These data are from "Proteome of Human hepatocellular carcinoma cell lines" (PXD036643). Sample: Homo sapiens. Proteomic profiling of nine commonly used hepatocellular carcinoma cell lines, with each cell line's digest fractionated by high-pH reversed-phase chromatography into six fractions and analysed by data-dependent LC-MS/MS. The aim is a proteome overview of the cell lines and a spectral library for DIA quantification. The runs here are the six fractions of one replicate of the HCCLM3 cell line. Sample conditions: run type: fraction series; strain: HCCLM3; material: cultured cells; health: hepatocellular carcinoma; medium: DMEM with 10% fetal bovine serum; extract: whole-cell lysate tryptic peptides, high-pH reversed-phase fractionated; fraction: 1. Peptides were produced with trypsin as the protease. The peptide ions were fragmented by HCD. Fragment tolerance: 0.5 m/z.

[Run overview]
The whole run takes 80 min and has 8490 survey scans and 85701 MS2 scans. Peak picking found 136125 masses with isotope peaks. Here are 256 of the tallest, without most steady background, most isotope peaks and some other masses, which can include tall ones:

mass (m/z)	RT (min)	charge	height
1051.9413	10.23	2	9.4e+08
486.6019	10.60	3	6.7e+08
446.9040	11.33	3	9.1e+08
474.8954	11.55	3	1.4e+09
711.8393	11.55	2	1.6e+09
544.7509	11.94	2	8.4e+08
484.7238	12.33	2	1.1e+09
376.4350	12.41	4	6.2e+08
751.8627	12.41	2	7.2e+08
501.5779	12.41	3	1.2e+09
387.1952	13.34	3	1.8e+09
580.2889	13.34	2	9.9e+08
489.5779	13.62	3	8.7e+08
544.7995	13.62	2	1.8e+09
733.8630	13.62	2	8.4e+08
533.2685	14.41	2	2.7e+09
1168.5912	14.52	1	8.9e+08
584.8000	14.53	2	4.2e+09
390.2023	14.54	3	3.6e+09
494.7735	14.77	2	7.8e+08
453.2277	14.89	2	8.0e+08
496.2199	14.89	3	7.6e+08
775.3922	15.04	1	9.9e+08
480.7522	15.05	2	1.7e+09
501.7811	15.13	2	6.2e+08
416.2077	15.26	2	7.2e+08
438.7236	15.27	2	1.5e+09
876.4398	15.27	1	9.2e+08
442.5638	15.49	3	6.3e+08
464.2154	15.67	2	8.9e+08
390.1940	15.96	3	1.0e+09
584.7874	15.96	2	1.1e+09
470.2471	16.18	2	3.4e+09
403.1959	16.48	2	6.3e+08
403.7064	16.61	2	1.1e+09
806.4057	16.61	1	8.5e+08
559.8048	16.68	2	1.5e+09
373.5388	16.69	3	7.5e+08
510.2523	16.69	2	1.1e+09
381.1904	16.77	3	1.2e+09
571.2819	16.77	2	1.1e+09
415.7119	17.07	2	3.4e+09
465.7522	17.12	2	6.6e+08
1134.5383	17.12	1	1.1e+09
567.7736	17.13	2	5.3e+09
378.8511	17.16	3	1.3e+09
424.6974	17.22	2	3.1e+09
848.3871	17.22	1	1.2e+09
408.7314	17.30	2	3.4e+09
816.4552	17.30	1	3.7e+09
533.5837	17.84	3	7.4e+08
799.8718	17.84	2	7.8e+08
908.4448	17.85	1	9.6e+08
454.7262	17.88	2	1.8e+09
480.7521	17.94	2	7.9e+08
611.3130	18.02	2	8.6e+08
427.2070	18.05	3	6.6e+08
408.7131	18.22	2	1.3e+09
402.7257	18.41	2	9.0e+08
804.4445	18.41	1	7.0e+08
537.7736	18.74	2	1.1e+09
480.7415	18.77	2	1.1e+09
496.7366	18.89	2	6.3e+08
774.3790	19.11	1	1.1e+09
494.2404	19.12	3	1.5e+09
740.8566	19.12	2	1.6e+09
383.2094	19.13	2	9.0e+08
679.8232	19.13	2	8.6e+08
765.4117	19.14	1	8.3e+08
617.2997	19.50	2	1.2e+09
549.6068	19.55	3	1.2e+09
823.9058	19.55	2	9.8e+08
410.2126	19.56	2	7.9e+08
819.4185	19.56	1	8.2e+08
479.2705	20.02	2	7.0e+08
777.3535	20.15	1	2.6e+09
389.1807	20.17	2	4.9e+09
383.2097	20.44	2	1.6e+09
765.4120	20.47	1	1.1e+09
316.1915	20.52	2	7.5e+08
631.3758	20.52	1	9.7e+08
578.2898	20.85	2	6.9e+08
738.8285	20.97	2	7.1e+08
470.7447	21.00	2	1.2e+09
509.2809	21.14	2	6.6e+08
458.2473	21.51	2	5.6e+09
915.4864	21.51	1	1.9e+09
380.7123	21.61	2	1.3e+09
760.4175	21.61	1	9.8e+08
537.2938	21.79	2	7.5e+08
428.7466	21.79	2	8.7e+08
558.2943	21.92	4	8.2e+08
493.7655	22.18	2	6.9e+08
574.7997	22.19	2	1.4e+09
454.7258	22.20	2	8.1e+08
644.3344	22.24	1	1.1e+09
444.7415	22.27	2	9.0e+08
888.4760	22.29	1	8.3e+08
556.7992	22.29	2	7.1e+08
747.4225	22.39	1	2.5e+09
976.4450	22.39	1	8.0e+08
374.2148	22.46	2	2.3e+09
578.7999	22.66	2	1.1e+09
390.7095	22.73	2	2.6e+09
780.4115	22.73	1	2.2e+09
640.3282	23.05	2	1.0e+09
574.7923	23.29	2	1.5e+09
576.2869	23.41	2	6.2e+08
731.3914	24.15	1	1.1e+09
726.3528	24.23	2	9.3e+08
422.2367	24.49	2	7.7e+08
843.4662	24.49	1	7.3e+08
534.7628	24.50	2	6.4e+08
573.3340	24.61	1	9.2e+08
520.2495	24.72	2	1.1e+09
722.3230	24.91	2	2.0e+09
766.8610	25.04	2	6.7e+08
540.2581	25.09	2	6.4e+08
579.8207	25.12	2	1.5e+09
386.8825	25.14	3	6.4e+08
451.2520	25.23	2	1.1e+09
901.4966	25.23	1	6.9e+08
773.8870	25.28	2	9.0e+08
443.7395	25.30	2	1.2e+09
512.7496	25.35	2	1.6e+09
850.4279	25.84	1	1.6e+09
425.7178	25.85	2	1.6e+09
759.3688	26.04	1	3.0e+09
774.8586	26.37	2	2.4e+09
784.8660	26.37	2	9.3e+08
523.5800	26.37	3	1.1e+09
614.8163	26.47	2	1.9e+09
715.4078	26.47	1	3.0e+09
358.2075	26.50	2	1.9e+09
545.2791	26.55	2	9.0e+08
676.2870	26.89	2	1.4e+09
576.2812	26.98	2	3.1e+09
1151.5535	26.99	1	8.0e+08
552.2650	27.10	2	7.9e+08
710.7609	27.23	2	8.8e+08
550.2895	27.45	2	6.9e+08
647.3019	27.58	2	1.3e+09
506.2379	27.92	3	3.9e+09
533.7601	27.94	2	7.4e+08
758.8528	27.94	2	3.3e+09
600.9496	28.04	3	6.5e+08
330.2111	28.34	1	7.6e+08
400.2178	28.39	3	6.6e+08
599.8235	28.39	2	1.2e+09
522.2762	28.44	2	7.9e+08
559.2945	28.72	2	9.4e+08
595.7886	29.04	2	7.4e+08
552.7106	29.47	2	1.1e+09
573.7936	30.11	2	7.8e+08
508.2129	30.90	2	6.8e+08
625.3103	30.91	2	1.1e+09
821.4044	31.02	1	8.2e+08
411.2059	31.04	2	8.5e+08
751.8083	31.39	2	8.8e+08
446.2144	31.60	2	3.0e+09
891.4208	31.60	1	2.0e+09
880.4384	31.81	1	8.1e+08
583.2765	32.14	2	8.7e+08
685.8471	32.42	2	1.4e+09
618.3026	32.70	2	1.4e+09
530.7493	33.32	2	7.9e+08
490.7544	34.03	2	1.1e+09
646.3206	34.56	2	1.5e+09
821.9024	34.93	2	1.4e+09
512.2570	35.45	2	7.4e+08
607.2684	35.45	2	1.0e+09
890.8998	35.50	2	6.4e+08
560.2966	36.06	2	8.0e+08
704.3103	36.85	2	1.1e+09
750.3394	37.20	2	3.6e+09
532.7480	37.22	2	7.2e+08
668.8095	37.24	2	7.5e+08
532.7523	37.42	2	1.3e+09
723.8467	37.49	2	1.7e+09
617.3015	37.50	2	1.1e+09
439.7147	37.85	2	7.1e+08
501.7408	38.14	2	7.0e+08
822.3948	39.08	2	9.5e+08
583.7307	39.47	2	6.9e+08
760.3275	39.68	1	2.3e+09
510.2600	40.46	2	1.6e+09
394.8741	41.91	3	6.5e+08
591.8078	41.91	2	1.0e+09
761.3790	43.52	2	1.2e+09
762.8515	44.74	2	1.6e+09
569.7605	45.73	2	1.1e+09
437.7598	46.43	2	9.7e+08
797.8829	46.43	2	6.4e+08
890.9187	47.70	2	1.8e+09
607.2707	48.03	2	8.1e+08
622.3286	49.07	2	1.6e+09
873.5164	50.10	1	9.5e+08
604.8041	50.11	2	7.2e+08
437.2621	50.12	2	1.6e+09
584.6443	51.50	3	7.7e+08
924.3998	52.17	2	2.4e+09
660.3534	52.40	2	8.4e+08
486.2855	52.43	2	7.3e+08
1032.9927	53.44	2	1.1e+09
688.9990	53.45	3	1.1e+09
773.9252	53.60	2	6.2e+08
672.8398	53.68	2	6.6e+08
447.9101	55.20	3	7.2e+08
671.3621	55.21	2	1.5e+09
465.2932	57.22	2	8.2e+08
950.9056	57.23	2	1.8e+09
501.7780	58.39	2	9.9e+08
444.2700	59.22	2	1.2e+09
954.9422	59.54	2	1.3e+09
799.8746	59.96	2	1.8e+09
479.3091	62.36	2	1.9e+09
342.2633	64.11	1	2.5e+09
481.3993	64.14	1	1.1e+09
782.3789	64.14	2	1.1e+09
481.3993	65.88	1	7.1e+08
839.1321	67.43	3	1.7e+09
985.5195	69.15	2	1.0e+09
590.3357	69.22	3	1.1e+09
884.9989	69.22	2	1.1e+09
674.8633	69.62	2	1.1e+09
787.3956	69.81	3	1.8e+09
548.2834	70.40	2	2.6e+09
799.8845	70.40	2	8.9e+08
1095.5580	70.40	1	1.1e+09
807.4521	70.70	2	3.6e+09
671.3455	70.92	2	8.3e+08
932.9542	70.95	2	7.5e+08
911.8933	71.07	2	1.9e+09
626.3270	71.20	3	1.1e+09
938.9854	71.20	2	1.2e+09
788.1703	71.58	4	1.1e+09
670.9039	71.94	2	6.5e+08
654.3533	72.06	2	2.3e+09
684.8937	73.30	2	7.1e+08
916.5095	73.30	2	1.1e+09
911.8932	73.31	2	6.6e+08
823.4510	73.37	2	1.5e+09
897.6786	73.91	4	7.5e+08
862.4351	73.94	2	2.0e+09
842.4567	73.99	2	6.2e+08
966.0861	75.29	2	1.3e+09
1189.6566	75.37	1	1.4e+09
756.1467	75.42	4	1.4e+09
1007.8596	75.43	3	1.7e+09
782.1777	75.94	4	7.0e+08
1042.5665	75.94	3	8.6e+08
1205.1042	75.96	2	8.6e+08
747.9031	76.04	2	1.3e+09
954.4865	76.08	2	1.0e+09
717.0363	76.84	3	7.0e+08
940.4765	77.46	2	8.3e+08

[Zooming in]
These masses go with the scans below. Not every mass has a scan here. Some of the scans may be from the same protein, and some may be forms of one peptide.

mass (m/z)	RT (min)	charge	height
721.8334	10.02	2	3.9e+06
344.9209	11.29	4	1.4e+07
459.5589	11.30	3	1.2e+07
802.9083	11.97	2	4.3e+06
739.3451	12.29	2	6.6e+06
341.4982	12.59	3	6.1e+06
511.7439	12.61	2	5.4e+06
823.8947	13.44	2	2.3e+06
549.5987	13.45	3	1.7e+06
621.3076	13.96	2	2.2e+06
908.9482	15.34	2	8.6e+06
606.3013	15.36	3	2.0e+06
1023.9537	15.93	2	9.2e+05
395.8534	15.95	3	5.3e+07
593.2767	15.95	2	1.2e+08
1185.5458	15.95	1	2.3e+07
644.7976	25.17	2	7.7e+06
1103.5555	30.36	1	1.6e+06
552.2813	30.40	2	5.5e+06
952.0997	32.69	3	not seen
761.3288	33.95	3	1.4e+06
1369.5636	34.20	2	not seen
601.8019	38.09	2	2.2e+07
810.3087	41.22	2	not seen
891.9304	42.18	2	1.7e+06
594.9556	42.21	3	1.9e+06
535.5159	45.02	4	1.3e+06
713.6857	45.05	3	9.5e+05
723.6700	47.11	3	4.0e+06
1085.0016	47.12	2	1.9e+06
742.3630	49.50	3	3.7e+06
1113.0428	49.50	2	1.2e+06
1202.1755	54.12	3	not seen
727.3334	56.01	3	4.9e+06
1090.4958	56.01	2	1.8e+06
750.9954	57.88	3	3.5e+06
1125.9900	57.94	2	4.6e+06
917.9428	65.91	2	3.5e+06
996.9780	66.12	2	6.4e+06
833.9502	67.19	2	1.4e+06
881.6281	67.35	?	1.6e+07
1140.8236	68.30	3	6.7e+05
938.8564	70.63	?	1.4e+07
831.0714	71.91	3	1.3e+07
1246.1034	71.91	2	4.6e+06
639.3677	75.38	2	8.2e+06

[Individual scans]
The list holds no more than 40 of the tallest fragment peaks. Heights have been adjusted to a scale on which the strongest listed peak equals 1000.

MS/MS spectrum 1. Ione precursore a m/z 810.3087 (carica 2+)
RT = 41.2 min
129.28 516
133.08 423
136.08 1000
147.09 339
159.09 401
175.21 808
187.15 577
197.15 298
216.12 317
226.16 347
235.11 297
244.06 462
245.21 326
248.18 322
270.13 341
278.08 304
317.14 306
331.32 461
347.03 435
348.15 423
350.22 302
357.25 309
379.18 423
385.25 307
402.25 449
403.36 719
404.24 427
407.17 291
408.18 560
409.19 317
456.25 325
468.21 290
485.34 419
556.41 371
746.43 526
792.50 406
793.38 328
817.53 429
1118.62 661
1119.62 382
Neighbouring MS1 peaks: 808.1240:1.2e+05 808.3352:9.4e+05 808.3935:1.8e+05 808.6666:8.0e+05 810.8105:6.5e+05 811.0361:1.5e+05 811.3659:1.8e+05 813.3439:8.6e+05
Peptide candidates:
- SC(cam)C(cam)ADFEC(cam)LENSK (90%)
From: Zinc finger MYM-type protein 1 (ZMYM1, Q5SVZ6)
What each peak is:
mz,ion
408.18,b3
147.09,y1
248.18,b2

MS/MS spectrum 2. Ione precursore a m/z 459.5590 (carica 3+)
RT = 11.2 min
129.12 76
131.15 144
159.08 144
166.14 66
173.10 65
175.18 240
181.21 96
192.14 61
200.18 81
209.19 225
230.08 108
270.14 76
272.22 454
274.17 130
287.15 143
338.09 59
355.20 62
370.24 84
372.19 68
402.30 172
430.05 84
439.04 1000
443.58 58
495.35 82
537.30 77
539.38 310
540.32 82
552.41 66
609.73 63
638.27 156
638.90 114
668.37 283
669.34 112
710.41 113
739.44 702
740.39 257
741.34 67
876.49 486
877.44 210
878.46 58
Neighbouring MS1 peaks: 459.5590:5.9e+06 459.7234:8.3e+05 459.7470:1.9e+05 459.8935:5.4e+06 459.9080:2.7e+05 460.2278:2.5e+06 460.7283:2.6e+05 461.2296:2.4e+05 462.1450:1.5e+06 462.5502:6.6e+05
Peptide candidates:
- TGDNIHAEHQVR (99%)
From: Pumilio homolog 1 (PUM1, Q14671)
What each peak is:
mz,ion
439.04,y7²⁺
739.44,y6
876.49,y7
539.38,y4
668.37,y5
740.39,y6 isotope
175.18,y1
877.44,y7 isotope
402.30,y3
638.27,b6 or y11²⁺
131.15,a2
159.08,b2
274.17,b3 or y2
669.34,y5 isotope
370.24,y6²⁺ or b4-H2O
495.35,y8²⁺
540.32,y4 isotope
270.14,y4²⁺
609.73,y10²⁺
355.20,b7²⁺

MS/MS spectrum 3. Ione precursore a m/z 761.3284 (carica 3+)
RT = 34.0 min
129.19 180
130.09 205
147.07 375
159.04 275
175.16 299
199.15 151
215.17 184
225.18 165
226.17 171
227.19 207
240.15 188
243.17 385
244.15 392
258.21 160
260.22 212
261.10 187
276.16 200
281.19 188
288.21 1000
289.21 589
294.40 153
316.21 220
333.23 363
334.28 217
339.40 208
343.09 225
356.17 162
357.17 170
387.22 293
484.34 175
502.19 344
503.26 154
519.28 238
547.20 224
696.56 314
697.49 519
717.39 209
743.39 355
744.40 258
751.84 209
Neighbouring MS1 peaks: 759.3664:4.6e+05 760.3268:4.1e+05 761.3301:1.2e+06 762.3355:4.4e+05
Peptide candidates:
- LSC(cam)EELEHQHQQEADDWK (60%)
From: GRIP and coiled-coil domain-containing protein 1 (GCC1, Q96CN9), if the peptide is right
What each peak is:
mz,ion
147.07,y1
333.23,y2
696.56,b11²⁺
159.04,imm W
343.09,b3-H2O
316.21,y2-NH3
130.09,y1-NH3
129.19,y1-H2O

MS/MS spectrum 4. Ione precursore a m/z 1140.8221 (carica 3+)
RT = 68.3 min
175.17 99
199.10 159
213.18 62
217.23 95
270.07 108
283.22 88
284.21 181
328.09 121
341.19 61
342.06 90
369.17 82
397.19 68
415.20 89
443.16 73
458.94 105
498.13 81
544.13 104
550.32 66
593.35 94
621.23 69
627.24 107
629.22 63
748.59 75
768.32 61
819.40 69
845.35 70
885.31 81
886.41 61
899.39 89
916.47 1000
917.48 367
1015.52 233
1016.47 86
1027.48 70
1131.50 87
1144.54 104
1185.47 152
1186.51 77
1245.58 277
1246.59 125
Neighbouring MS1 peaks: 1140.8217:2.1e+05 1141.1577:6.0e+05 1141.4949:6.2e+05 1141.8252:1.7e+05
Peptide candidates:
- ESESEPADPGDVEEEEMDSITEVPANC(cam)SVLR (90%)
From: A-kinase anchor protein 13 (AKAP13, Q12802)
What each peak is:
mz,ion
916.47,y8
917.48,y8 isotope
1245.58,y11
1015.52,y9
199.10,b2-H2O
1185.47,a12
1246.59,y11 isotope
328.09,b3-H2O
458.94,y8²⁺
544.13,b5-H2O
1144.54,y10
175.17,y1
217.23,b4²⁺ or b2
899.39,y8-NH3
415.20,b4-H2O
1016.47,y9 isotope
369.17,y3-H2O
845.35,b8
819.40,y7

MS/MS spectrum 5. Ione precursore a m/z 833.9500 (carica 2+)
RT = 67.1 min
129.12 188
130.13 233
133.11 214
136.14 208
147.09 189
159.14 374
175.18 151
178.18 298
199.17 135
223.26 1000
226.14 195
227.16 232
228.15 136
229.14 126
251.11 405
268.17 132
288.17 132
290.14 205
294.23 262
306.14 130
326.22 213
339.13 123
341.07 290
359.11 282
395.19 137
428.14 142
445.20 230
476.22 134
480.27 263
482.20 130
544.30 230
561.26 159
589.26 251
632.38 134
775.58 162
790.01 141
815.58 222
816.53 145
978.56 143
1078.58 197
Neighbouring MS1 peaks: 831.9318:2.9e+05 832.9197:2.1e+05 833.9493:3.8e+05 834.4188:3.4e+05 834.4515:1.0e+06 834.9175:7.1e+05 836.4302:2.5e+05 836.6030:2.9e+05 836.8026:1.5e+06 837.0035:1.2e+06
Peptide candidates:
- HIGPAIPEVSSVWFK (99%)
From: Protein FAM91A1 (FAM91A1, Q658Y4) (or a close relative)
What each peak is:
mz,ion
223.26,a2
251.11,b2
159.14,imm W
480.27,y3
294.23,y2
589.26,b6
130.13,y1-NH3
815.58,b8
290.14,b3-H2O
1078.58,y9
147.09,y1
129.12,y1-H2O
561.26,a6 or y4-H2O
816.53,b8 isotope
476.22,b5

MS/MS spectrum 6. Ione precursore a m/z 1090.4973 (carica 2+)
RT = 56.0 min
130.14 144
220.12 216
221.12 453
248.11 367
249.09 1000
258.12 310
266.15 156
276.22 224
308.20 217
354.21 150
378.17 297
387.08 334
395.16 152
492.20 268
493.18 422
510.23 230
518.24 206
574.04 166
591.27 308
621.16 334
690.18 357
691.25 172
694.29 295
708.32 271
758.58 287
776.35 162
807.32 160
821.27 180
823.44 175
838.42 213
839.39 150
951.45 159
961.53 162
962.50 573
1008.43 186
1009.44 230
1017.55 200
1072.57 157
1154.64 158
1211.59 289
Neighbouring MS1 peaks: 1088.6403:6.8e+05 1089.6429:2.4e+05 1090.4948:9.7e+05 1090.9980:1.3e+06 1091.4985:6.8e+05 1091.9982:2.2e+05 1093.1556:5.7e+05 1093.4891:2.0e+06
Peptide candidates:
- QHEDQSMIGHLQEELEEK (99%)
From: Golgin subfamily A member 4 (GOLGA4, Q13439)
What each peak is:
mz,ion
249.09,b2-NH3
493.18,b4-NH3
248.11,b2-H2O
621.16,b5-NH3
378.17,b3-NH3
1211.59,y10
708.32,b6-NH3
492.20,b4-H2O
1009.44,b9-NH3
510.23,b4
276.22,y2
838.42,b7-H2O
518.24,y4
1017.55,y8
1008.43,b9-H2O
776.35,y6
951.45,b8-H2O
1154.64,y9
266.15,b2
395.16,b3
130.14,y1-NH3

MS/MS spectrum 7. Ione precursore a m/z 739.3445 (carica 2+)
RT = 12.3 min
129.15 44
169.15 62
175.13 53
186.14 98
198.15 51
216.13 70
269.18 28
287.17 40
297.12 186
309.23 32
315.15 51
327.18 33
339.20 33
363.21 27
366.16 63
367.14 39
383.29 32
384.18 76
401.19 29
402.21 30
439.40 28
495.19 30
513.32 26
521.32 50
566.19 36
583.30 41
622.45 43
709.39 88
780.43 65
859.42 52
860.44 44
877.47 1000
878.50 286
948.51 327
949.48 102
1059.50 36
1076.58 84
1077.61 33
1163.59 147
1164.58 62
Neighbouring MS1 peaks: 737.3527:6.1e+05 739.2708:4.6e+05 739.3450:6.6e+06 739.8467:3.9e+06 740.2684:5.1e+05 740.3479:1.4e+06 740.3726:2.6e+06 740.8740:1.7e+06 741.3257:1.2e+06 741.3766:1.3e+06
Peptide candidates:
- EGQSQAPASTSASTR (99%)
From: A-kinase anchor protein 13 (AKAP13, Q12802)
What each peak is:
mz,ion
877.47,y9
948.51,y10
878.50,y9 isotope
297.12,b3-H2O
1163.59,y12
949.48,y10 isotope
709.39,y7
1076.58,y11
384.18,b4-H2O
780.43,y8
169.15,b2-H2O
1164.58,y12 isotope
175.13,y1
859.42,y9-H2O
315.15,b3
521.32,y5
622.45,y6
583.30,b6-H2O
287.17,a3
1059.50,y11-NH3
1077.61,y11 isotope
402.21,b4
439.40,y9²⁺
363.21,y3
513.32,b5-NH3

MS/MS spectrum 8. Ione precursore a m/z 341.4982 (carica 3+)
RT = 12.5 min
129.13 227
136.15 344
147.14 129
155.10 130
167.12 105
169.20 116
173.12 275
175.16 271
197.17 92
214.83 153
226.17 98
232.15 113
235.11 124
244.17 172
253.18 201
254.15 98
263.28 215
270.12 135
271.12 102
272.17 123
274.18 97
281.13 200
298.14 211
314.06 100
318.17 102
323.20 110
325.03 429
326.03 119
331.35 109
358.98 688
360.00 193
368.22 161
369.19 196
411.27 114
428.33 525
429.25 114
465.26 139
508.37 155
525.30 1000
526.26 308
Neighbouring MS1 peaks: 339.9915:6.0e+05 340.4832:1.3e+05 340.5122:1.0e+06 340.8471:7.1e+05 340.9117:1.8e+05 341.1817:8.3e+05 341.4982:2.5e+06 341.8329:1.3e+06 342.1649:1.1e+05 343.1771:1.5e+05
Peptide candidates:
- AEC(cam)HPPVGR (99%)
From: Cohesin subunit SA-2 (STAG2, Q8N3U4)
What each peak is:
mz,ion
525.30,y5
428.33,y4
526.26,y5 isotope
173.12,a2
175.16,y1
263.28,y5²⁺
298.14,b5²⁺
214.83,y4²⁺
429.25,y4 isotope
232.15,y2
331.35,y3

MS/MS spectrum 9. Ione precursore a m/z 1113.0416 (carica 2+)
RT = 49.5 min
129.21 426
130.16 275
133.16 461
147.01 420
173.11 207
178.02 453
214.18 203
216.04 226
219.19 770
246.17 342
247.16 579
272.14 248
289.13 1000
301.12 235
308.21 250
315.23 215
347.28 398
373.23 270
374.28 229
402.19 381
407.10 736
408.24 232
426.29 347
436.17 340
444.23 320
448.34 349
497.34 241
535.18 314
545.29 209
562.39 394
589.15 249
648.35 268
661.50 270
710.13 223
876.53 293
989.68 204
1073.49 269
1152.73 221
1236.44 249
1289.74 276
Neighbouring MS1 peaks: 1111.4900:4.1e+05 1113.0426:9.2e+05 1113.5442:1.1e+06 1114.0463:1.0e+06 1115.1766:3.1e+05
Peptide candidates:
- VFC(cam)QIC(cam)QHYLTNVNTTVK (99%)
From: Cohesin subunit SA-2 (STAG2, Q8N3U4)
What each peak is:
mz,ion
219.19,a2
407.10,b3
247.16,b2
129.21,y1-H2O
147.01,y1
347.28,y3
562.39,y5
448.34,y4
246.17,y2
535.18,b4
876.53,y8
1289.74,y11
661.50,y6
1073.49,b8
648.35,b5
1236.44,b9
408.24,b3 isotope
1152.73,y10
545.29,y5-NH3
989.68,y9

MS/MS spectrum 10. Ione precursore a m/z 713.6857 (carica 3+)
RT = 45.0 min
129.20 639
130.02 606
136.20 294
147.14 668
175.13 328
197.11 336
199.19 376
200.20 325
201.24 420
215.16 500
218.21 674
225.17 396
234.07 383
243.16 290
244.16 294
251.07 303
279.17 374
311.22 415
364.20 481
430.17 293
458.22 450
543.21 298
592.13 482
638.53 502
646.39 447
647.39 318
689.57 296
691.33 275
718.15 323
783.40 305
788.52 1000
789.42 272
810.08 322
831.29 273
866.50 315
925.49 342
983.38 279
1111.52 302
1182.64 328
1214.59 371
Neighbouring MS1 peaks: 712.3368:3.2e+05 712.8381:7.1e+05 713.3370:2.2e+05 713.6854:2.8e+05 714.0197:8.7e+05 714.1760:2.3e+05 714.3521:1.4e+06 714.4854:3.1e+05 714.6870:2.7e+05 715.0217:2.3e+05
Peptide candidates:
- LLHSC(cam)SLNEC(cam)HPVNFLAK (99%)
From: FAST kinase domain-containing protein 3, mitochondrial (FASTKD3, Q14CZ7)
What each peak is:
mz,ion
788.52,y7
218.21,y2
147.14,y1
129.20,y1-H2O
638.53,y16³⁺
364.20,b3
199.19,a2
1214.59,y10 or b10
925.49,b8 or y8
543.21,y9²⁺
691.33,y6
831.29,b14²⁺
789.42,y7 isotope

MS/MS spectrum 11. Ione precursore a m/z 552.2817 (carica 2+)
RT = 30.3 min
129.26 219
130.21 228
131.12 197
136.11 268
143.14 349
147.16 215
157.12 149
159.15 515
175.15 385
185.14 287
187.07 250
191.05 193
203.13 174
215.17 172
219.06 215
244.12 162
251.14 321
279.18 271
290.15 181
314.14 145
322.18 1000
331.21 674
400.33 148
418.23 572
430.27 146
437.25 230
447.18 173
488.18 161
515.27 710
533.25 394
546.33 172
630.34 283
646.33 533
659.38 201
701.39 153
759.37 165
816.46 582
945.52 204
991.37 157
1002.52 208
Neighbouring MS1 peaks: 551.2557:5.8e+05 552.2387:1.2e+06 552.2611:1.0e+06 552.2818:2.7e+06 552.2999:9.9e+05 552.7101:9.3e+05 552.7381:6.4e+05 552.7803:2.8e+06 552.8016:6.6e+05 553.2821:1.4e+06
Peptide candidates:
- TGEGLLDSPSK (99%)
From: Supervillin (SVIL, O95425)
What each peak is:
mz,ion
331.21,y3
816.46,y8
418.23,y4
646.33,y6
159.15,b2
533.25,y5
147.16,y1
1002.52,y10
945.52,y9
759.37,y7
430.27,a5
314.14,y3-NH3

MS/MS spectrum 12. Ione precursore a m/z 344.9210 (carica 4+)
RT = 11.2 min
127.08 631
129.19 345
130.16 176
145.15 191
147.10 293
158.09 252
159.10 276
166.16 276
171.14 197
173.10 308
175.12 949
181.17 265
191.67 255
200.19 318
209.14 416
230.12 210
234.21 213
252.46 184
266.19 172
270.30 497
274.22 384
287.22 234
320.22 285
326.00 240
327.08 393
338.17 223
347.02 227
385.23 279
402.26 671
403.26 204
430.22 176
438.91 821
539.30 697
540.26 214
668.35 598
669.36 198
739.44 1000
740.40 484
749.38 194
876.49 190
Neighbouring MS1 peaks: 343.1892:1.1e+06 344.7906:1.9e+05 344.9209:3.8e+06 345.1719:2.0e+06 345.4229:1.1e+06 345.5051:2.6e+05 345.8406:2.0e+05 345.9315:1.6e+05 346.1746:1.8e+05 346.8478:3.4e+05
The same neutral mass as scan 2, in a different charge state and at about the same time. Shared peaks include that scan's y1, y3, y4, y4²⁺, y5, y6, y7 and y7²⁺.
Peptide candidates:
- TGDNIHAEHQVR (99%)
From: Pumilio homolog 1 (PUM1, Q14671)
What each peak is:
mz,ion
739.44,y6
175.12,y1
438.91,y7²⁺
539.30,y4
402.26,y3
668.35,y5
270.30,y4²⁺
740.40,y6 isotope
274.22,y2
385.23,y3-NH3
159.10,b2
158.09,y1-NH3
540.26,y4 isotope
403.26,y3 isotope
669.36,y5 isotope
876.49,y7

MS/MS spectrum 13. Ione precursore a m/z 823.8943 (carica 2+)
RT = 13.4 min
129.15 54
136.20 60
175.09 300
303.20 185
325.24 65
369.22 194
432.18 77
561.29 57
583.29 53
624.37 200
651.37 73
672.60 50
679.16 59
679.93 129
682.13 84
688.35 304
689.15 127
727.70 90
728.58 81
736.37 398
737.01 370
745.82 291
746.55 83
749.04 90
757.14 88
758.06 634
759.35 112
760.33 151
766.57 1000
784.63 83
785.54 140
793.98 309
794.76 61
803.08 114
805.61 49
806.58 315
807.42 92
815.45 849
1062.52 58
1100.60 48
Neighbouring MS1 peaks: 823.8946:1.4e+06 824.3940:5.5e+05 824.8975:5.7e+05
Peptide candidates:
- DGPVRPQNAEEEKR with a sodium ion in place of a proton (+21.982 Da); the site is not settled (90%)
From: Zinc transporter SLC39A7 (SLC39A7, Q92504)
What each peak is:
mz,ion
766.57,y13²⁺
737.01,b13²⁺
175.09,y1
369.22,b4
303.20,y2
432.18,y3
561.29,y4

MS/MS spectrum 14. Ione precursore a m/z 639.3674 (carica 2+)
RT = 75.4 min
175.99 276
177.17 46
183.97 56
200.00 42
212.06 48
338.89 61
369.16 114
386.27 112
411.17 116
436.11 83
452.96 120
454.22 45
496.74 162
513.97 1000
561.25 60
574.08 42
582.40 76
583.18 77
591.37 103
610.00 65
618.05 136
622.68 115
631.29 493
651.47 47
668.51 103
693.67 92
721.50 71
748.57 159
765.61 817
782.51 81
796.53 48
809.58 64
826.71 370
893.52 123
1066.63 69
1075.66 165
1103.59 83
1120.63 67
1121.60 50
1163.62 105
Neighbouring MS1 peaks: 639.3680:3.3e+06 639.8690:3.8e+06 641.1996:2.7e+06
Peptide candidates: no confident match

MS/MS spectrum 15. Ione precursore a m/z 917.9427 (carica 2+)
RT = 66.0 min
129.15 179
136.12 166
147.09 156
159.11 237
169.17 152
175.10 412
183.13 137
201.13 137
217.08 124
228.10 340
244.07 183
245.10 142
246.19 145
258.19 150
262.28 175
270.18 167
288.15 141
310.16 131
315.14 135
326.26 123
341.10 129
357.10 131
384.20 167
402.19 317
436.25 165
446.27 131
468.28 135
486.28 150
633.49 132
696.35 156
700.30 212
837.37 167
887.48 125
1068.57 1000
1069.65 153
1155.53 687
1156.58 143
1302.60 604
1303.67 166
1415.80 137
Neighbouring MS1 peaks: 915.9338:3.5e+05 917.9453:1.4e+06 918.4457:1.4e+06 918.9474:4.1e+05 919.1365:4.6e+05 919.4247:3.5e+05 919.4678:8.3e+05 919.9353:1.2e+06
Peptide candidates:
- SSASSLFSPSSTLFSSSR (99%)
From: Pumilio homolog 1 (PUM1, Q14671)
What each peak is:
mz,ion
1068.57,y10
1155.53,y11
1302.60,y12
175.10,y1 or b2
228.10,b3-H2O
402.19,b5-H2O
244.07,y2-H2O
262.28,y2
1303.67,y12 isotope
436.25,y4
147.09,a2
696.35,y6
1069.65,y10 isotope
486.28,y9²⁺
246.19,b3
1156.58,y11 isotope
1415.80,y13
315.14,b4-H2O

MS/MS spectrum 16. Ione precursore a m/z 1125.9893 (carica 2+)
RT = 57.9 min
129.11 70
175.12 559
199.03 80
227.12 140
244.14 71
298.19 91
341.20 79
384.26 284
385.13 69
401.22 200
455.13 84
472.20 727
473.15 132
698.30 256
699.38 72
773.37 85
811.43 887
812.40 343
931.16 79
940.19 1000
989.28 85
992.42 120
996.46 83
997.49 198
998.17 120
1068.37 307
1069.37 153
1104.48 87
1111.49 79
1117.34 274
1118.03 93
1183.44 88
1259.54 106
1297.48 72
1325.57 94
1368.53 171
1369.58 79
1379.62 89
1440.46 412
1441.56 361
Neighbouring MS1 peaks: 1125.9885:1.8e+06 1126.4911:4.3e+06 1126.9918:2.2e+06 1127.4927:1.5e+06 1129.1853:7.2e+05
Peptide candidates:
- KEDGTFYEFGEDIPEAPER with a sodium ion in place of a proton (+21.982 Da); the site is not settled (90%)
From: Asparagine--tRNA ligase, cytoplasmic (NARS1, O43776)
What each peak is:
mz,ion
940.19,y16²⁺
811.43,y7
472.20,y4
175.12,y1
1440.46,b12
1441.56,b12 isotope
812.40,y7 isotope
384.26,y3-NH3
698.30,y6
401.22,y3
997.49,y17²⁺
473.15,y4 isotope
992.42,b8
1259.54,y11
1325.57,b11
455.13,y4-NH3
1111.49,a9
931.16,y16-H2O²⁺
1297.48,a11
699.38,y6 isotope
385.13,y3-NH3 isotope

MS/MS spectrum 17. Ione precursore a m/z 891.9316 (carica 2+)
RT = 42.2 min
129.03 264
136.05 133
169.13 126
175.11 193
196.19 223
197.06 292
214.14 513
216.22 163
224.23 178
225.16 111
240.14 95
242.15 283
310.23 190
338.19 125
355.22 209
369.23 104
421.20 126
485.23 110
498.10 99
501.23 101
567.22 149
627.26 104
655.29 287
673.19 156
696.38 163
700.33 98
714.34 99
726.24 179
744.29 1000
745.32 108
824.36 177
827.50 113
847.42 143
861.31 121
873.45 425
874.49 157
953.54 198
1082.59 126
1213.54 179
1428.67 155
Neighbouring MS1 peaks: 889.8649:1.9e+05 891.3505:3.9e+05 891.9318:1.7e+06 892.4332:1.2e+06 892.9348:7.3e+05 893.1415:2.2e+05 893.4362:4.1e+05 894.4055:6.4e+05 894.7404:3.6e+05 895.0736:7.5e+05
Peptide candidates:
- QLLSQMEEKEEQYK (99%)
From: Golgin subfamily A member 4 (GOLGA4, Q13439)
What each peak is:
mz,ion
214.14,a2
242.15,b2
129.03,y1-H2O
355.22,b3
953.54,y7
310.23,y2
1213.54,y9
224.23,b2-H2O
824.36,y6
696.38,y5
1428.67,y11
567.22,y4
136.05,imm Y
1082.59,y8
421.20,y3-NH3
338.19,b3-NH3

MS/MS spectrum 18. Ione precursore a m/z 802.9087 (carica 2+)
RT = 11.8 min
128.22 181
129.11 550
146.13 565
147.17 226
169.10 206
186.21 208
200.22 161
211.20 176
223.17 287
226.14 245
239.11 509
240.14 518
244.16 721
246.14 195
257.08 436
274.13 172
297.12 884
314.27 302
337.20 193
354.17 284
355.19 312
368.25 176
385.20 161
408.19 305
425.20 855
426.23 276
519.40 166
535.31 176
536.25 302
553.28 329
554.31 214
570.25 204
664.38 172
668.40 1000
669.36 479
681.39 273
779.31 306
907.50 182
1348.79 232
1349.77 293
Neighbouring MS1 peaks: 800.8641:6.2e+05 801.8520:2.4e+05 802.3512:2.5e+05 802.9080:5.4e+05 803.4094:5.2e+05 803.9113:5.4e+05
Peptide candidates:
- QQPAQQQQPAQQPK (99%)
From: Cyclin-K (CCNK, O75909)
What each peak is:
mz,ion
668.40,y6
425.20,b4
244.16,y2
129.11,y1-H2O
240.14,b2-NH3
239.11,b2-H2O
669.36,y6 isotope
257.08,b2
553.28,b5
355.19,y3-NH3
408.19,b4-NH3
536.25,b5-NH3
354.17,b3
426.23,b4 isotope
681.39,b6
226.14,y2-H2O
1348.79,y12
147.17,y1
337.20,b3-NH3
907.50,y8-NH3
535.31,b5-H2O
664.38,b6-NH3

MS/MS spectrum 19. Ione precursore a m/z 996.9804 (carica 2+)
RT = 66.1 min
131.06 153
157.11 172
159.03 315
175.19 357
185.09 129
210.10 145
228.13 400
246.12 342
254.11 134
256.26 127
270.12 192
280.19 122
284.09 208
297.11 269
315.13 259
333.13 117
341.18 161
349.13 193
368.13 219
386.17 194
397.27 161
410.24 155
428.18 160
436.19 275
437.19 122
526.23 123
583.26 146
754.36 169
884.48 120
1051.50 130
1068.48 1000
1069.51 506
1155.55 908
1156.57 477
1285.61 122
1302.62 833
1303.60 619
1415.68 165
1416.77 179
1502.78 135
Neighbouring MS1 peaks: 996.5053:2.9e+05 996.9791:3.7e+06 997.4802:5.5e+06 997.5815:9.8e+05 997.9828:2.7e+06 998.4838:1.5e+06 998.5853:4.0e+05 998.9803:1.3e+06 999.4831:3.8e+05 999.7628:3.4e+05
Relative to scan 15, the neutral mass is about 158.08 Da heavier. Shared peaks include that scan's y4, y10, y11, y12 and y13.
Peptide candidates:
- SASSASSLFSPSSTLFSSSR (99%)
From: Pumilio homolog 1 (PUM1, Q14671)
What each peak is:
mz,ion
1068.48,y10
1155.55,y11
1302.62,y12
1303.60,y12 isotope
1069.51,y10 isotope
1156.57,y11 isotope
228.13,b3-H2O
175.19,y1
246.12,b3
159.03,b2
436.19,y4
315.13,b4-H2O
386.17,b5-H2O
349.13,y3
1416.77,y13 isotope
157.11,y1-H2O
1415.68,y13
131.06,a2
583.26,y5
1502.78,y14
1051.50,y10-NH3
1285.61,y12-NH3
884.48,y8
333.13,b4

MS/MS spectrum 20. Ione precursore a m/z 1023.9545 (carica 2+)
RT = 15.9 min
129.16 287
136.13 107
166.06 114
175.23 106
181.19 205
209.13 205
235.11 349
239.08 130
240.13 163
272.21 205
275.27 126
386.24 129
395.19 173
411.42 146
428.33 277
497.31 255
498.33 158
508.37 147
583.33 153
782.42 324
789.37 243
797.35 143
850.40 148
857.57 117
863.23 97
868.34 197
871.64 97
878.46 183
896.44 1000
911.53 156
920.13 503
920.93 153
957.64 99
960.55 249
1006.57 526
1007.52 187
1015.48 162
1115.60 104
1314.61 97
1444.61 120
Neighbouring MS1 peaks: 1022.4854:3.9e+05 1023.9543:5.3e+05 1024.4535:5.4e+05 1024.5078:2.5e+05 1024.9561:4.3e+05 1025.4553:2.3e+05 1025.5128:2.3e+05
Peptide candidates:
- HAPHC(cam)LSEEEGEQDRPR (99%)
From: DnaJ homolog subfamily B member 6 (DNAJB6, O75190)
What each peak is:
mz,ion
920.13,y15²⁺
782.42,y6-H2O
428.33,y3
209.13,b2
272.21,y2
181.19,a2
1444.61,y12
857.57,y7
175.23,y1
1115.60,y9
871.64,y14²⁺
1314.61,y11-NH3

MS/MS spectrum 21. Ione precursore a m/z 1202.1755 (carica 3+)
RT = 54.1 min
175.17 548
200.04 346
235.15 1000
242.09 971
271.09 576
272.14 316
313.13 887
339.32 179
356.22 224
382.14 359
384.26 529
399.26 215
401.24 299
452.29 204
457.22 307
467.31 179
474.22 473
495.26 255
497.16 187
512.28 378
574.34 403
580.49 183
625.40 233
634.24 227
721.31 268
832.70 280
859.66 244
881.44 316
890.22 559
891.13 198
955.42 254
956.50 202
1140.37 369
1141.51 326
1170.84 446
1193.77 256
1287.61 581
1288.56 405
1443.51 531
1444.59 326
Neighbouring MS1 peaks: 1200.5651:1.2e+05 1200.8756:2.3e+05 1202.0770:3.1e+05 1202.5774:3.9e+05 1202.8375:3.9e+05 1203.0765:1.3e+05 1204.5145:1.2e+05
Peptide candidates: no reliable match

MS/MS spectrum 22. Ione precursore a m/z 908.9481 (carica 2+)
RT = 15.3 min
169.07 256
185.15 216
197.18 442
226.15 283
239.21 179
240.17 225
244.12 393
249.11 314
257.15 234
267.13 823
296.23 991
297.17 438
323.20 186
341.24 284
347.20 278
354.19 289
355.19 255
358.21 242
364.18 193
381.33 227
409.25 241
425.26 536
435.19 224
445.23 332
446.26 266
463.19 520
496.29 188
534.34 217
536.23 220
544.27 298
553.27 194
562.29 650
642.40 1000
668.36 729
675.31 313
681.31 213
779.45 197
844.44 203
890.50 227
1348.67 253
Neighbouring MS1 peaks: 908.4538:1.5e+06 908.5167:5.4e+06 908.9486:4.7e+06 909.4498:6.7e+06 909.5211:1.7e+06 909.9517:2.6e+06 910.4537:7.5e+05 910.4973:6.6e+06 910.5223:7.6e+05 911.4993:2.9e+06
Relative to scan 18, this peptide measures about 212.08 Da heavier. Recurring here: that scan's y2, y6 and y12.
Peptide candidates:
- DPQQPAQQQQPAQQPK (90%)
From: Cyclin-K (CCNK, O75909)
What each peak is:
mz,ion
668.36,y6
463.19,y8²⁺
244.12,y2
675.31,y12²⁺
354.19,y3-H2O
341.24,b3
226.15,y2-H2O
1348.67,y12
185.15,a2
779.45,y7-NH3
553.27,y5-H2O
323.20,b3-H2O

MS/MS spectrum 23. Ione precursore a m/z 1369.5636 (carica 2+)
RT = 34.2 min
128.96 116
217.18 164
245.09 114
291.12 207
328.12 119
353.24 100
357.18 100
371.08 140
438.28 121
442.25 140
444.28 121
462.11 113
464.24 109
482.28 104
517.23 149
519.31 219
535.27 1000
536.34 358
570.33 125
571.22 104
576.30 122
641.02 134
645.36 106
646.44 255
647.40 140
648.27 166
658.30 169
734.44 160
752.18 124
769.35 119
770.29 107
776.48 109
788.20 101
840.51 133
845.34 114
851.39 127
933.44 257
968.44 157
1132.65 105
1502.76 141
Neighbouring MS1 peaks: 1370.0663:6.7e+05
Peptide candidates:
- SGDSDQTDEDGEPGSEAQAQAQPFGSK (90%)
From: Melanophilin (MLPH, Q9BV36)
What each peak is:
mz,ion
535.27,y5
536.34,y5 isotope
933.44,y9
291.12,y3
217.18,y2-NH3
734.44,y7
517.23,y5-H2O
1502.76,y15
752.18,y15²⁺
444.28,b5-H2O
438.28,y4
845.34,y8-NH3 or y17²⁺
462.11,b5
645.36,y6-H2O
1132.65,y11
788.20,b8-H2O

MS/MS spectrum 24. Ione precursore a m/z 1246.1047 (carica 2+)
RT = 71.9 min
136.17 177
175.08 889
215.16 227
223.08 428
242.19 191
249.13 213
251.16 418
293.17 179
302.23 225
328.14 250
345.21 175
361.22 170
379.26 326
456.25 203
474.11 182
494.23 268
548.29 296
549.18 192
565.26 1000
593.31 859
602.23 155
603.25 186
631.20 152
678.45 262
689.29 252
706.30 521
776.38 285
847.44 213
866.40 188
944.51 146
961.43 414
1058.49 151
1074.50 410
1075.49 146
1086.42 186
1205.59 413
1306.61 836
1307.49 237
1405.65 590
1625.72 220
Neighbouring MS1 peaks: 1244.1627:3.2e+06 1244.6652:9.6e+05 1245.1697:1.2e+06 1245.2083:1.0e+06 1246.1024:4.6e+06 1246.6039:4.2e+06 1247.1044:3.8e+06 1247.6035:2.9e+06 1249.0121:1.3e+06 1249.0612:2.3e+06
Peptide candidates:
- VDLQHLC(cam)GYVTMLNASSQLADR (99%)
From: Protein FAM91A1 (FAM91A1, Q658Y4)
What each peak is:
mz,ion
565.26,a5
175.08,y1
593.31,b5
1306.61,y12
1405.65,y13
706.30,b6
961.43,y9
1205.59,y11
1074.50,y10
776.38,y7
678.45,a6
689.29,y6 or b6-NH3
328.14,b3
1307.49,y12 isotope
215.16,b2
1625.72,y15
847.44,y8
456.25,b4
866.40,b7
1086.42,b9
603.25,y11²⁺
474.11,y4
136.17,imm Y
361.22,y3
602.23,y5
1058.49,a9
1075.49,y10 isotope
944.51,y9-NH3

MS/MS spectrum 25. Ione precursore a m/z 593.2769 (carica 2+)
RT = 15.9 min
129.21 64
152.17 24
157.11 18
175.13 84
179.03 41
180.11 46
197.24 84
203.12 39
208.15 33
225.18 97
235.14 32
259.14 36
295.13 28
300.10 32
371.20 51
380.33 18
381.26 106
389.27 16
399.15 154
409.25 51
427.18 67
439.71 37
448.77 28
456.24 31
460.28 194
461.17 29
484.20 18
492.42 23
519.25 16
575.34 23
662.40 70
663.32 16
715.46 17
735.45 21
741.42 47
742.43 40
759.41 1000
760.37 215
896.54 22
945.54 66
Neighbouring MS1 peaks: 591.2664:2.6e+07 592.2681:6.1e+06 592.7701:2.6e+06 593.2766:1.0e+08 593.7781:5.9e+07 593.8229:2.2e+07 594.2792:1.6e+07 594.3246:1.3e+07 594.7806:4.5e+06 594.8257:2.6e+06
Peptide candidates:
- SDSHPSDALTR (99%)
From: Very long-chain specific acyl-CoA dehydrogenase, mitochondrial (ACADVL, P49748)
What each peak is:
mz,ion
759.41,y7
760.37,y7 isotope
460.28,y4
399.15,a4
175.13,y1 or a2
662.40,y6
427.18,b4
409.25,b4-H2O
741.42,y7-H2O
203.12,b2
439.71,y8-H2O²⁺
259.14,y2-NH3
461.17,y4 isotope
448.77,y8²⁺
492.42,y9²⁺
575.34,y5
896.54,y8
157.11,y1-H2O
389.27,y3
663.32,y6 isotope

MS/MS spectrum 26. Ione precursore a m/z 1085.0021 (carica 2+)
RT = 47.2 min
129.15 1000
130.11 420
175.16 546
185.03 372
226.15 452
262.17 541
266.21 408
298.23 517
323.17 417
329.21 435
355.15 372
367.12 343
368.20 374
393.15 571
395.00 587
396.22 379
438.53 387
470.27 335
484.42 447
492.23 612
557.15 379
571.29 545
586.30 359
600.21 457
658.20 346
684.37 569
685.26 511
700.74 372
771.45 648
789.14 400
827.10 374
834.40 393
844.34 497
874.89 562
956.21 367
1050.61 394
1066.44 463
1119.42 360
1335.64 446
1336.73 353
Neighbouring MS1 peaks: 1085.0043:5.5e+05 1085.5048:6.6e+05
Peptide candidates:
- GTFDGDKLGDLKEEGDVMDK (90%)
From: Pumilio homolog 1 (PUM1, Q14671)
What each peak is:
mz,ion
129.15,y1-H2O
492.23,y4
393.15,y3
874.89,y16²⁺
262.17,y2
1335.64,y12
789.14,y14²⁺
1050.61,y9
834.40,b8
1119.42,b11
1336.73,y12 isotope

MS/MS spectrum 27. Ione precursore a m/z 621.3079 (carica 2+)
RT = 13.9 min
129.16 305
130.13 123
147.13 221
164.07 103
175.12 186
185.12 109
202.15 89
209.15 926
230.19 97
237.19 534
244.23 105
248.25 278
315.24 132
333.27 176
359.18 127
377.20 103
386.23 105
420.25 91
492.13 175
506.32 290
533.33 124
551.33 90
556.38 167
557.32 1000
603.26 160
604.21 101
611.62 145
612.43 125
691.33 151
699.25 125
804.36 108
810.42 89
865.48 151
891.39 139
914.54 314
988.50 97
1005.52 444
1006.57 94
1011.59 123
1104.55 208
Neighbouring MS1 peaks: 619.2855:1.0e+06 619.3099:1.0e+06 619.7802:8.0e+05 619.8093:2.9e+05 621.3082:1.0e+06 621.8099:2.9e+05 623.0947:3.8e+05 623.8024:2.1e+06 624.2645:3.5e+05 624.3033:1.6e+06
Peptide candidates:
- HVNSLAQDETK (99%)
From: Golgin subfamily A member 4 (GOLGA4, Q13439)
What each peak is:
mz,ion
209.15,a2
237.19,b2
1005.52,y9
129.16,y1-H2O
248.25,y2
147.13,y1
1104.55,y10
333.27,b3-H2O
492.13,y4
603.26,y5-NH3
691.33,y6
865.48,b8
891.39,y8
359.18,y3-H2O
533.33,b5-H2O
804.36,y7
377.20,y3
230.19,y2-H2O
988.50,y9-NH3
1006.57,y9 isotope
420.25,b4-H2O
551.33,b5

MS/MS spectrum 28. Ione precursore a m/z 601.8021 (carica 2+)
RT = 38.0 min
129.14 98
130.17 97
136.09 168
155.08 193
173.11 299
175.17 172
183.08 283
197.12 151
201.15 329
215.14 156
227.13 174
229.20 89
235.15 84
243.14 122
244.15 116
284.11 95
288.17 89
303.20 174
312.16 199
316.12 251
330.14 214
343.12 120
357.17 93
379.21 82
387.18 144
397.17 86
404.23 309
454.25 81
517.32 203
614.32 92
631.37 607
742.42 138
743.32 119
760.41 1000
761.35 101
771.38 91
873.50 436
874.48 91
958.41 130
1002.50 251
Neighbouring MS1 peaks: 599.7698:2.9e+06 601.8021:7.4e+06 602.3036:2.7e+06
Peptide candidates:
- EAEIENLTGAR (99%)
From: Deubiquitinase OTUD6B (OTUD6B, Q8N6M0)
What each peak is:
mz,ion
760.41,y7
631.37,y6
873.50,y8
201.15,b2
404.23,y4
173.11,a2
183.08,b2-H2O
316.12,y6²⁺
1002.50,y9
330.14,b3
517.32,y5
312.16,b3-H2O
303.20,y3
175.17,y1
387.18,y4-NH3
742.42,y7-H2O
761.35,y7 isotope
614.32,y6-NH3
771.38,a7
874.48,y8 isotope
229.20,y2-NH3

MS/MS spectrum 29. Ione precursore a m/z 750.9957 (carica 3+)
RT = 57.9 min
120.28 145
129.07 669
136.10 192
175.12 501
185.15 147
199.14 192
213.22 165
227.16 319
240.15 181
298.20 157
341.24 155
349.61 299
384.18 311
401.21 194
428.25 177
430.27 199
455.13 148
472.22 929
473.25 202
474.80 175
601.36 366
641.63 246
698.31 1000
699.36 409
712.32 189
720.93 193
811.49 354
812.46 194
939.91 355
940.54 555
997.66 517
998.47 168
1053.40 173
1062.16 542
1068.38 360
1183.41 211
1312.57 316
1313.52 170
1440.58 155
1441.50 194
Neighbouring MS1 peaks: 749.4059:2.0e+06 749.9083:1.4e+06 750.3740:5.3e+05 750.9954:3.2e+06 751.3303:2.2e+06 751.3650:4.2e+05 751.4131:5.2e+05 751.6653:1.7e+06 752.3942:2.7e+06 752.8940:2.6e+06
The same neutral mass as scan 16, at another charge and at about the same time. A modification may sit on another residue here, which would move the fragments between the two sites. Shared peaks include scan 16's b12, y1, y3, y4, y6, y7, y16²⁺ and y17²⁺.
Peptide candidates:
- KEDGTFYEFGEDIPEAPER plus a sodium ion in place of a proton (+21.982 Da), site not determined (90%)
From: Asparagine--tRNA ligase, cytoplasmic (NARS1, O43776)
What each peak is:
mz,ion
698.31,y6
472.22,y4
1062.16,y18²⁺
997.66,y17²⁺
175.12,y1
699.36,y6 isotope
601.36,y5
939.91,y16²⁺
811.49,y7
384.18,y3-NH3
349.61,y6²⁺
641.63,y11²⁺
473.25,y4 isotope
430.27,b4
812.46,y7 isotope
401.21,y3
720.93,b12²⁺
136.10,imm Y
240.15,b2-H2O
474.80,y8²⁺
1053.40,y18-NH3²⁺ or y18-H2O²⁺
1440.58,b12
455.13,y4-NH3
120.28,imm F

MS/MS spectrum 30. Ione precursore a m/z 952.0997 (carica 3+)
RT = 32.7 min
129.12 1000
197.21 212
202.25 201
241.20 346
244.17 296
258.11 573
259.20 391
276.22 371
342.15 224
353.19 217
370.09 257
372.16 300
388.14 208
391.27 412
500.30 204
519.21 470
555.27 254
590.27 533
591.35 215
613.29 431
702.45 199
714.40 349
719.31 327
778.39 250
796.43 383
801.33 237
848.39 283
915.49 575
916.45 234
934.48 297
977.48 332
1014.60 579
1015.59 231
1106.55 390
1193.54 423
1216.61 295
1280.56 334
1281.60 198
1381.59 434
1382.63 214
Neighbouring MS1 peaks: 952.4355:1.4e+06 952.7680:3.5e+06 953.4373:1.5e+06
Peptide candidates:
- KLEELTSNVSDQETSSEEEEAKDEK (99%)
From: Melanophilin (MLPH, Q9BV36)
What each peak is:
mz,ion
129.12,y1-H2O
1014.60,b9
915.49,b8
258.11,y2-H2O
590.27,y5
519.21,y4
1381.59,y12
613.29,b5
1193.54,y10
391.27,y3
1106.55,y9
276.22,y2
714.40,b6
1280.56,y11
977.48,y8
719.31,y6
1216.61,b11
848.39,y7
801.33,b7
916.45,b8 isotope
1015.59,b9 isotope
353.19,b3-H2O
591.35,y5 isotope
1382.63,y12 isotope
500.30,b4
1281.60,y11 isotope

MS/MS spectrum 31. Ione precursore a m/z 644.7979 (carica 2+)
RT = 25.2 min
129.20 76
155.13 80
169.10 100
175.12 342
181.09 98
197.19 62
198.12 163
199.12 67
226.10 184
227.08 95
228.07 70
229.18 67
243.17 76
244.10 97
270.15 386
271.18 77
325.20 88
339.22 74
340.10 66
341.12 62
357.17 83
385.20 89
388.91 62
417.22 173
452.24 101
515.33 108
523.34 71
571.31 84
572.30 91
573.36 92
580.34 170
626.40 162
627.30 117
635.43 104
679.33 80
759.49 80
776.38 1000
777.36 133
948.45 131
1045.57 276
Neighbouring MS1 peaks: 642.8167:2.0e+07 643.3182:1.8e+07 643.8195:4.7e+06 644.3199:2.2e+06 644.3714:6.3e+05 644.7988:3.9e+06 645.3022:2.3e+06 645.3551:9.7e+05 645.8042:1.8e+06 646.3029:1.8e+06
Peptide candidates:
- QDPGDPVQYNR (99%)
From: Melanophilin (MLPH, Q9BV36)
What each peak is:
mz,ion
776.38,y6
175.12,y1
1045.57,y9
226.10,b2-H2O
580.34,y4
777.36,y6 isotope
948.45,y8
452.24,y3
244.10,b2
679.33,y5
759.49,y6-NH3
523.34,y9²⁺
341.12,b3
388.91,y6²⁺

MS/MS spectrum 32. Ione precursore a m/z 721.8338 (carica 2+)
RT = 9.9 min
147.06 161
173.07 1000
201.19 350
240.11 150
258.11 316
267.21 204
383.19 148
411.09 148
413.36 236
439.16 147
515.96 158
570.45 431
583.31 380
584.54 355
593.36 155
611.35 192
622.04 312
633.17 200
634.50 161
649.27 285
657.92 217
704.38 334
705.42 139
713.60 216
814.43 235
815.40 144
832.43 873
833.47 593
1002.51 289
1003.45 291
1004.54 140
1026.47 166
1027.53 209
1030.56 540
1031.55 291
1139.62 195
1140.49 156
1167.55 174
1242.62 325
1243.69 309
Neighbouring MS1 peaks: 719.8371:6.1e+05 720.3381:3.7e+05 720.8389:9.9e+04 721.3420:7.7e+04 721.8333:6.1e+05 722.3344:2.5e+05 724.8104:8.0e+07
Peptide candidates:
- SLSEGHPTAQHEK + a sodium ion in place of a proton (+21.982 Da) (site open) (90%)
From: Very long-chain specific acyl-CoA dehydrogenase, mitochondrial (ACADVL, P49748)
What each peak is:
mz,ion
173.07,a2
1030.56,b10
201.19,b2
1242.62,y11
622.04,y11²⁺
1243.69,y11 isotope
1031.55,b10 isotope
1002.51,a10
413.36,y3
1139.62,a11
1167.55,b11
147.06,y1
515.96,b10²⁺
439.16,b4
1004.54,y9

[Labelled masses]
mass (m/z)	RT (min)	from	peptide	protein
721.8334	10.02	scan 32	SLSEGHPTAQHEK plus a sodium ion in place of a proton (+21.982 Da), site not determined	ACADVL
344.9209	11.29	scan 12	TGDNIHAEHQVR	PUM1
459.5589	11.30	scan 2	TGDNIHAEHQVR	PUM1
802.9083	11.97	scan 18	QQPAQQQQPAQQPK	CCNK
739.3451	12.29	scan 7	EGQSQAPASTSASTR	AKAP13
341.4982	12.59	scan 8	AEC(cam)HPPVGR	STAG2
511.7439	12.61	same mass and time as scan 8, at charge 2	AEC(cam)HPPVGR	STAG2
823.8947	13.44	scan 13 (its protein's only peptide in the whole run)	DGPVRPQNAEEEKR with a sodium ion in place of a proton (+21.982 Da) (unlocalised)	SLC39A7 (rests on one peptide)
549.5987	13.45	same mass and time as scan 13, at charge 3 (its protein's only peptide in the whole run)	DGPVRPQNAEEEKR, carrying a sodium ion in place of a proton (+21.982 Da) at an undetermined site	SLC39A7 (rests on one peptide)
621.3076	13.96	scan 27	HVNSLAQDETK	GOLGA4
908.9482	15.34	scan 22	DPQQPAQQQQPAQQPK	CCNK
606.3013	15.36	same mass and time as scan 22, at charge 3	DPQQPAQQQQPAQQPK	CCNK
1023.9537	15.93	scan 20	HAPHC(cam)LSEEEGEQDRPR	DNAJB6
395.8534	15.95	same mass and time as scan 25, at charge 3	SDSHPSDALTR	ACADVL
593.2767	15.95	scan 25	SDSHPSDALTR	ACADVL
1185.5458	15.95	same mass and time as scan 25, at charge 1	SDSHPSDALTR	ACADVL
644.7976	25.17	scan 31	QDPGDPVQYNR	MLPH
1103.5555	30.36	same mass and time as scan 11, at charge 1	TGEGLLDSPSK	SVIL
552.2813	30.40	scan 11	TGEGLLDSPSK	SVIL
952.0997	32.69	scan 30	KLEELTSNVSDQETSSEEEEAKDEK	MLPH
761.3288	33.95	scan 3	LSC(cam)EELEHQHQQEADDWK (uncertain)	GCC1, if the peptide is right
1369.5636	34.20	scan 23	SGDSDQTDEDGEPGSEAQAQAQPFGSK	MLPH
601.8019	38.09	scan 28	EAEIENLTGAR	OTUD6B
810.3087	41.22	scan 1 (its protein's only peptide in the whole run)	SC(cam)C(cam)ADFEC(cam)LENSK	ZMYM1 (rests on one peptide)
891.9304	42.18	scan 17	QLLSQMEEKEEQYK	GOLGA4
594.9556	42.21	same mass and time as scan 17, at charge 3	QLLSQMEEKEEQYK	GOLGA4
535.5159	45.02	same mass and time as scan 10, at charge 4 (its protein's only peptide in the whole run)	LLHSC(cam)SLNEC(cam)HPVNFLAK	FASTKD3 (rests on one peptide)
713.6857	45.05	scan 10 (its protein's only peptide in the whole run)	LLHSC(cam)SLNEC(cam)HPVNFLAK	FASTKD3 (rests on one peptide)
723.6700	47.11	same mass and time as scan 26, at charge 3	GTFDGDKLGDLKEEGDVMDK	PUM1
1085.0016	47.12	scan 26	GTFDGDKLGDLKEEGDVMDK	PUM1
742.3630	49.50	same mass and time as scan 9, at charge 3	VFC(cam)QIC(cam)QHYLTNVNTTVK	STAG2
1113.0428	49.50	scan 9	VFC(cam)QIC(cam)QHYLTNVNTTVK	STAG2
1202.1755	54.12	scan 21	unknown	-
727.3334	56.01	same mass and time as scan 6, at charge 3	QHEDQSMIGHLQEELEEK	GOLGA4
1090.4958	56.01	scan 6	QHEDQSMIGHLQEELEEK	GOLGA4
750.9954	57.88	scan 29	KEDGTFYEFGEDIPEAPER plus a sodium ion in place of a proton (+21.982 Da), site not determined	NARS1
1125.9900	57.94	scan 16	KEDGTFYEFGEDIPEAPER with a sodium ion in place of a proton (+21.982 Da); the site is not settled	NARS1
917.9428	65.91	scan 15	SSASSLFSPSSTLFSSSR	PUM1
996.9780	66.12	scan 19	SASSASSLFSPSSTLFSSSR	PUM1
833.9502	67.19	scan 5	HIGPAIPEVSSVWFK	FAM91A1 (or a close relative)
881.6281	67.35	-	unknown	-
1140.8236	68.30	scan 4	ESESEPADPGDVEEEEMDSITEVPANC(cam)SVLR	AKAP13
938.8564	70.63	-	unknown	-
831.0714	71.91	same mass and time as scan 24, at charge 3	VDLQHLC(cam)GYVTMLNASSQLADR	FAM91A1
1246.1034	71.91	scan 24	VDLQHLC(cam)GYVTMLNASSQLADR	FAM91A1
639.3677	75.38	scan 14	unknown	-

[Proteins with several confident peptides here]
- Scans 2, 12, 15, 19 and 26: 4 peptides of Pumilio homolog 1 (PUM1, Q14671). These scans cover residues 112-123, 259-278 and 797-816 of its 1186 residues.
- Scans 4 and 7: 2 peptides of A-kinase anchor protein 13 (AKAP13, Q12802). These scans cover residues 1522-1552 and 2758-2772 of its 2813 residues.
- Scans 5 and 24: 2 peptides of Protein FAM91A1 (FAM91A1, Q658Y4). These scans cover residues 521-535 and 647-668 of its 838 residues. 1 of the peptides could also come from a close relative.
- Scans 6, 17 and 27: 3 peptides of Golgin subfamily A member 4 (GOLGA4, Q13439). These scans cover residues 1121-1131, 1654-1667 and 1787-1804 of its 2230 residues.
- Scans 8 and 9: 2 peptides of Cohesin subunit SA-2 (STAG2, Q8N3U4). These scans cover residues 533-541 and 767-784 of its 1231 residues.
- Scans 18 and 22: 2 peptides of Cyclin-K (CCNK, O75909). These scans cover residues 306-321 of its 580 residues.
- Scans 23, 30 and 31: 3 peptides of Melanophilin (MLPH, Q9BV36). These scans cover residues 159-185, 388-412 and 446-456 of its 600 residues.
- Scans 25 and 32: 2 peptides of Very long-chain specific acyl-CoA dehydrogenase, mitochondrial (ACADVL, P49748). These scans cover residues 52-62 and 588-600 of its 655 residues.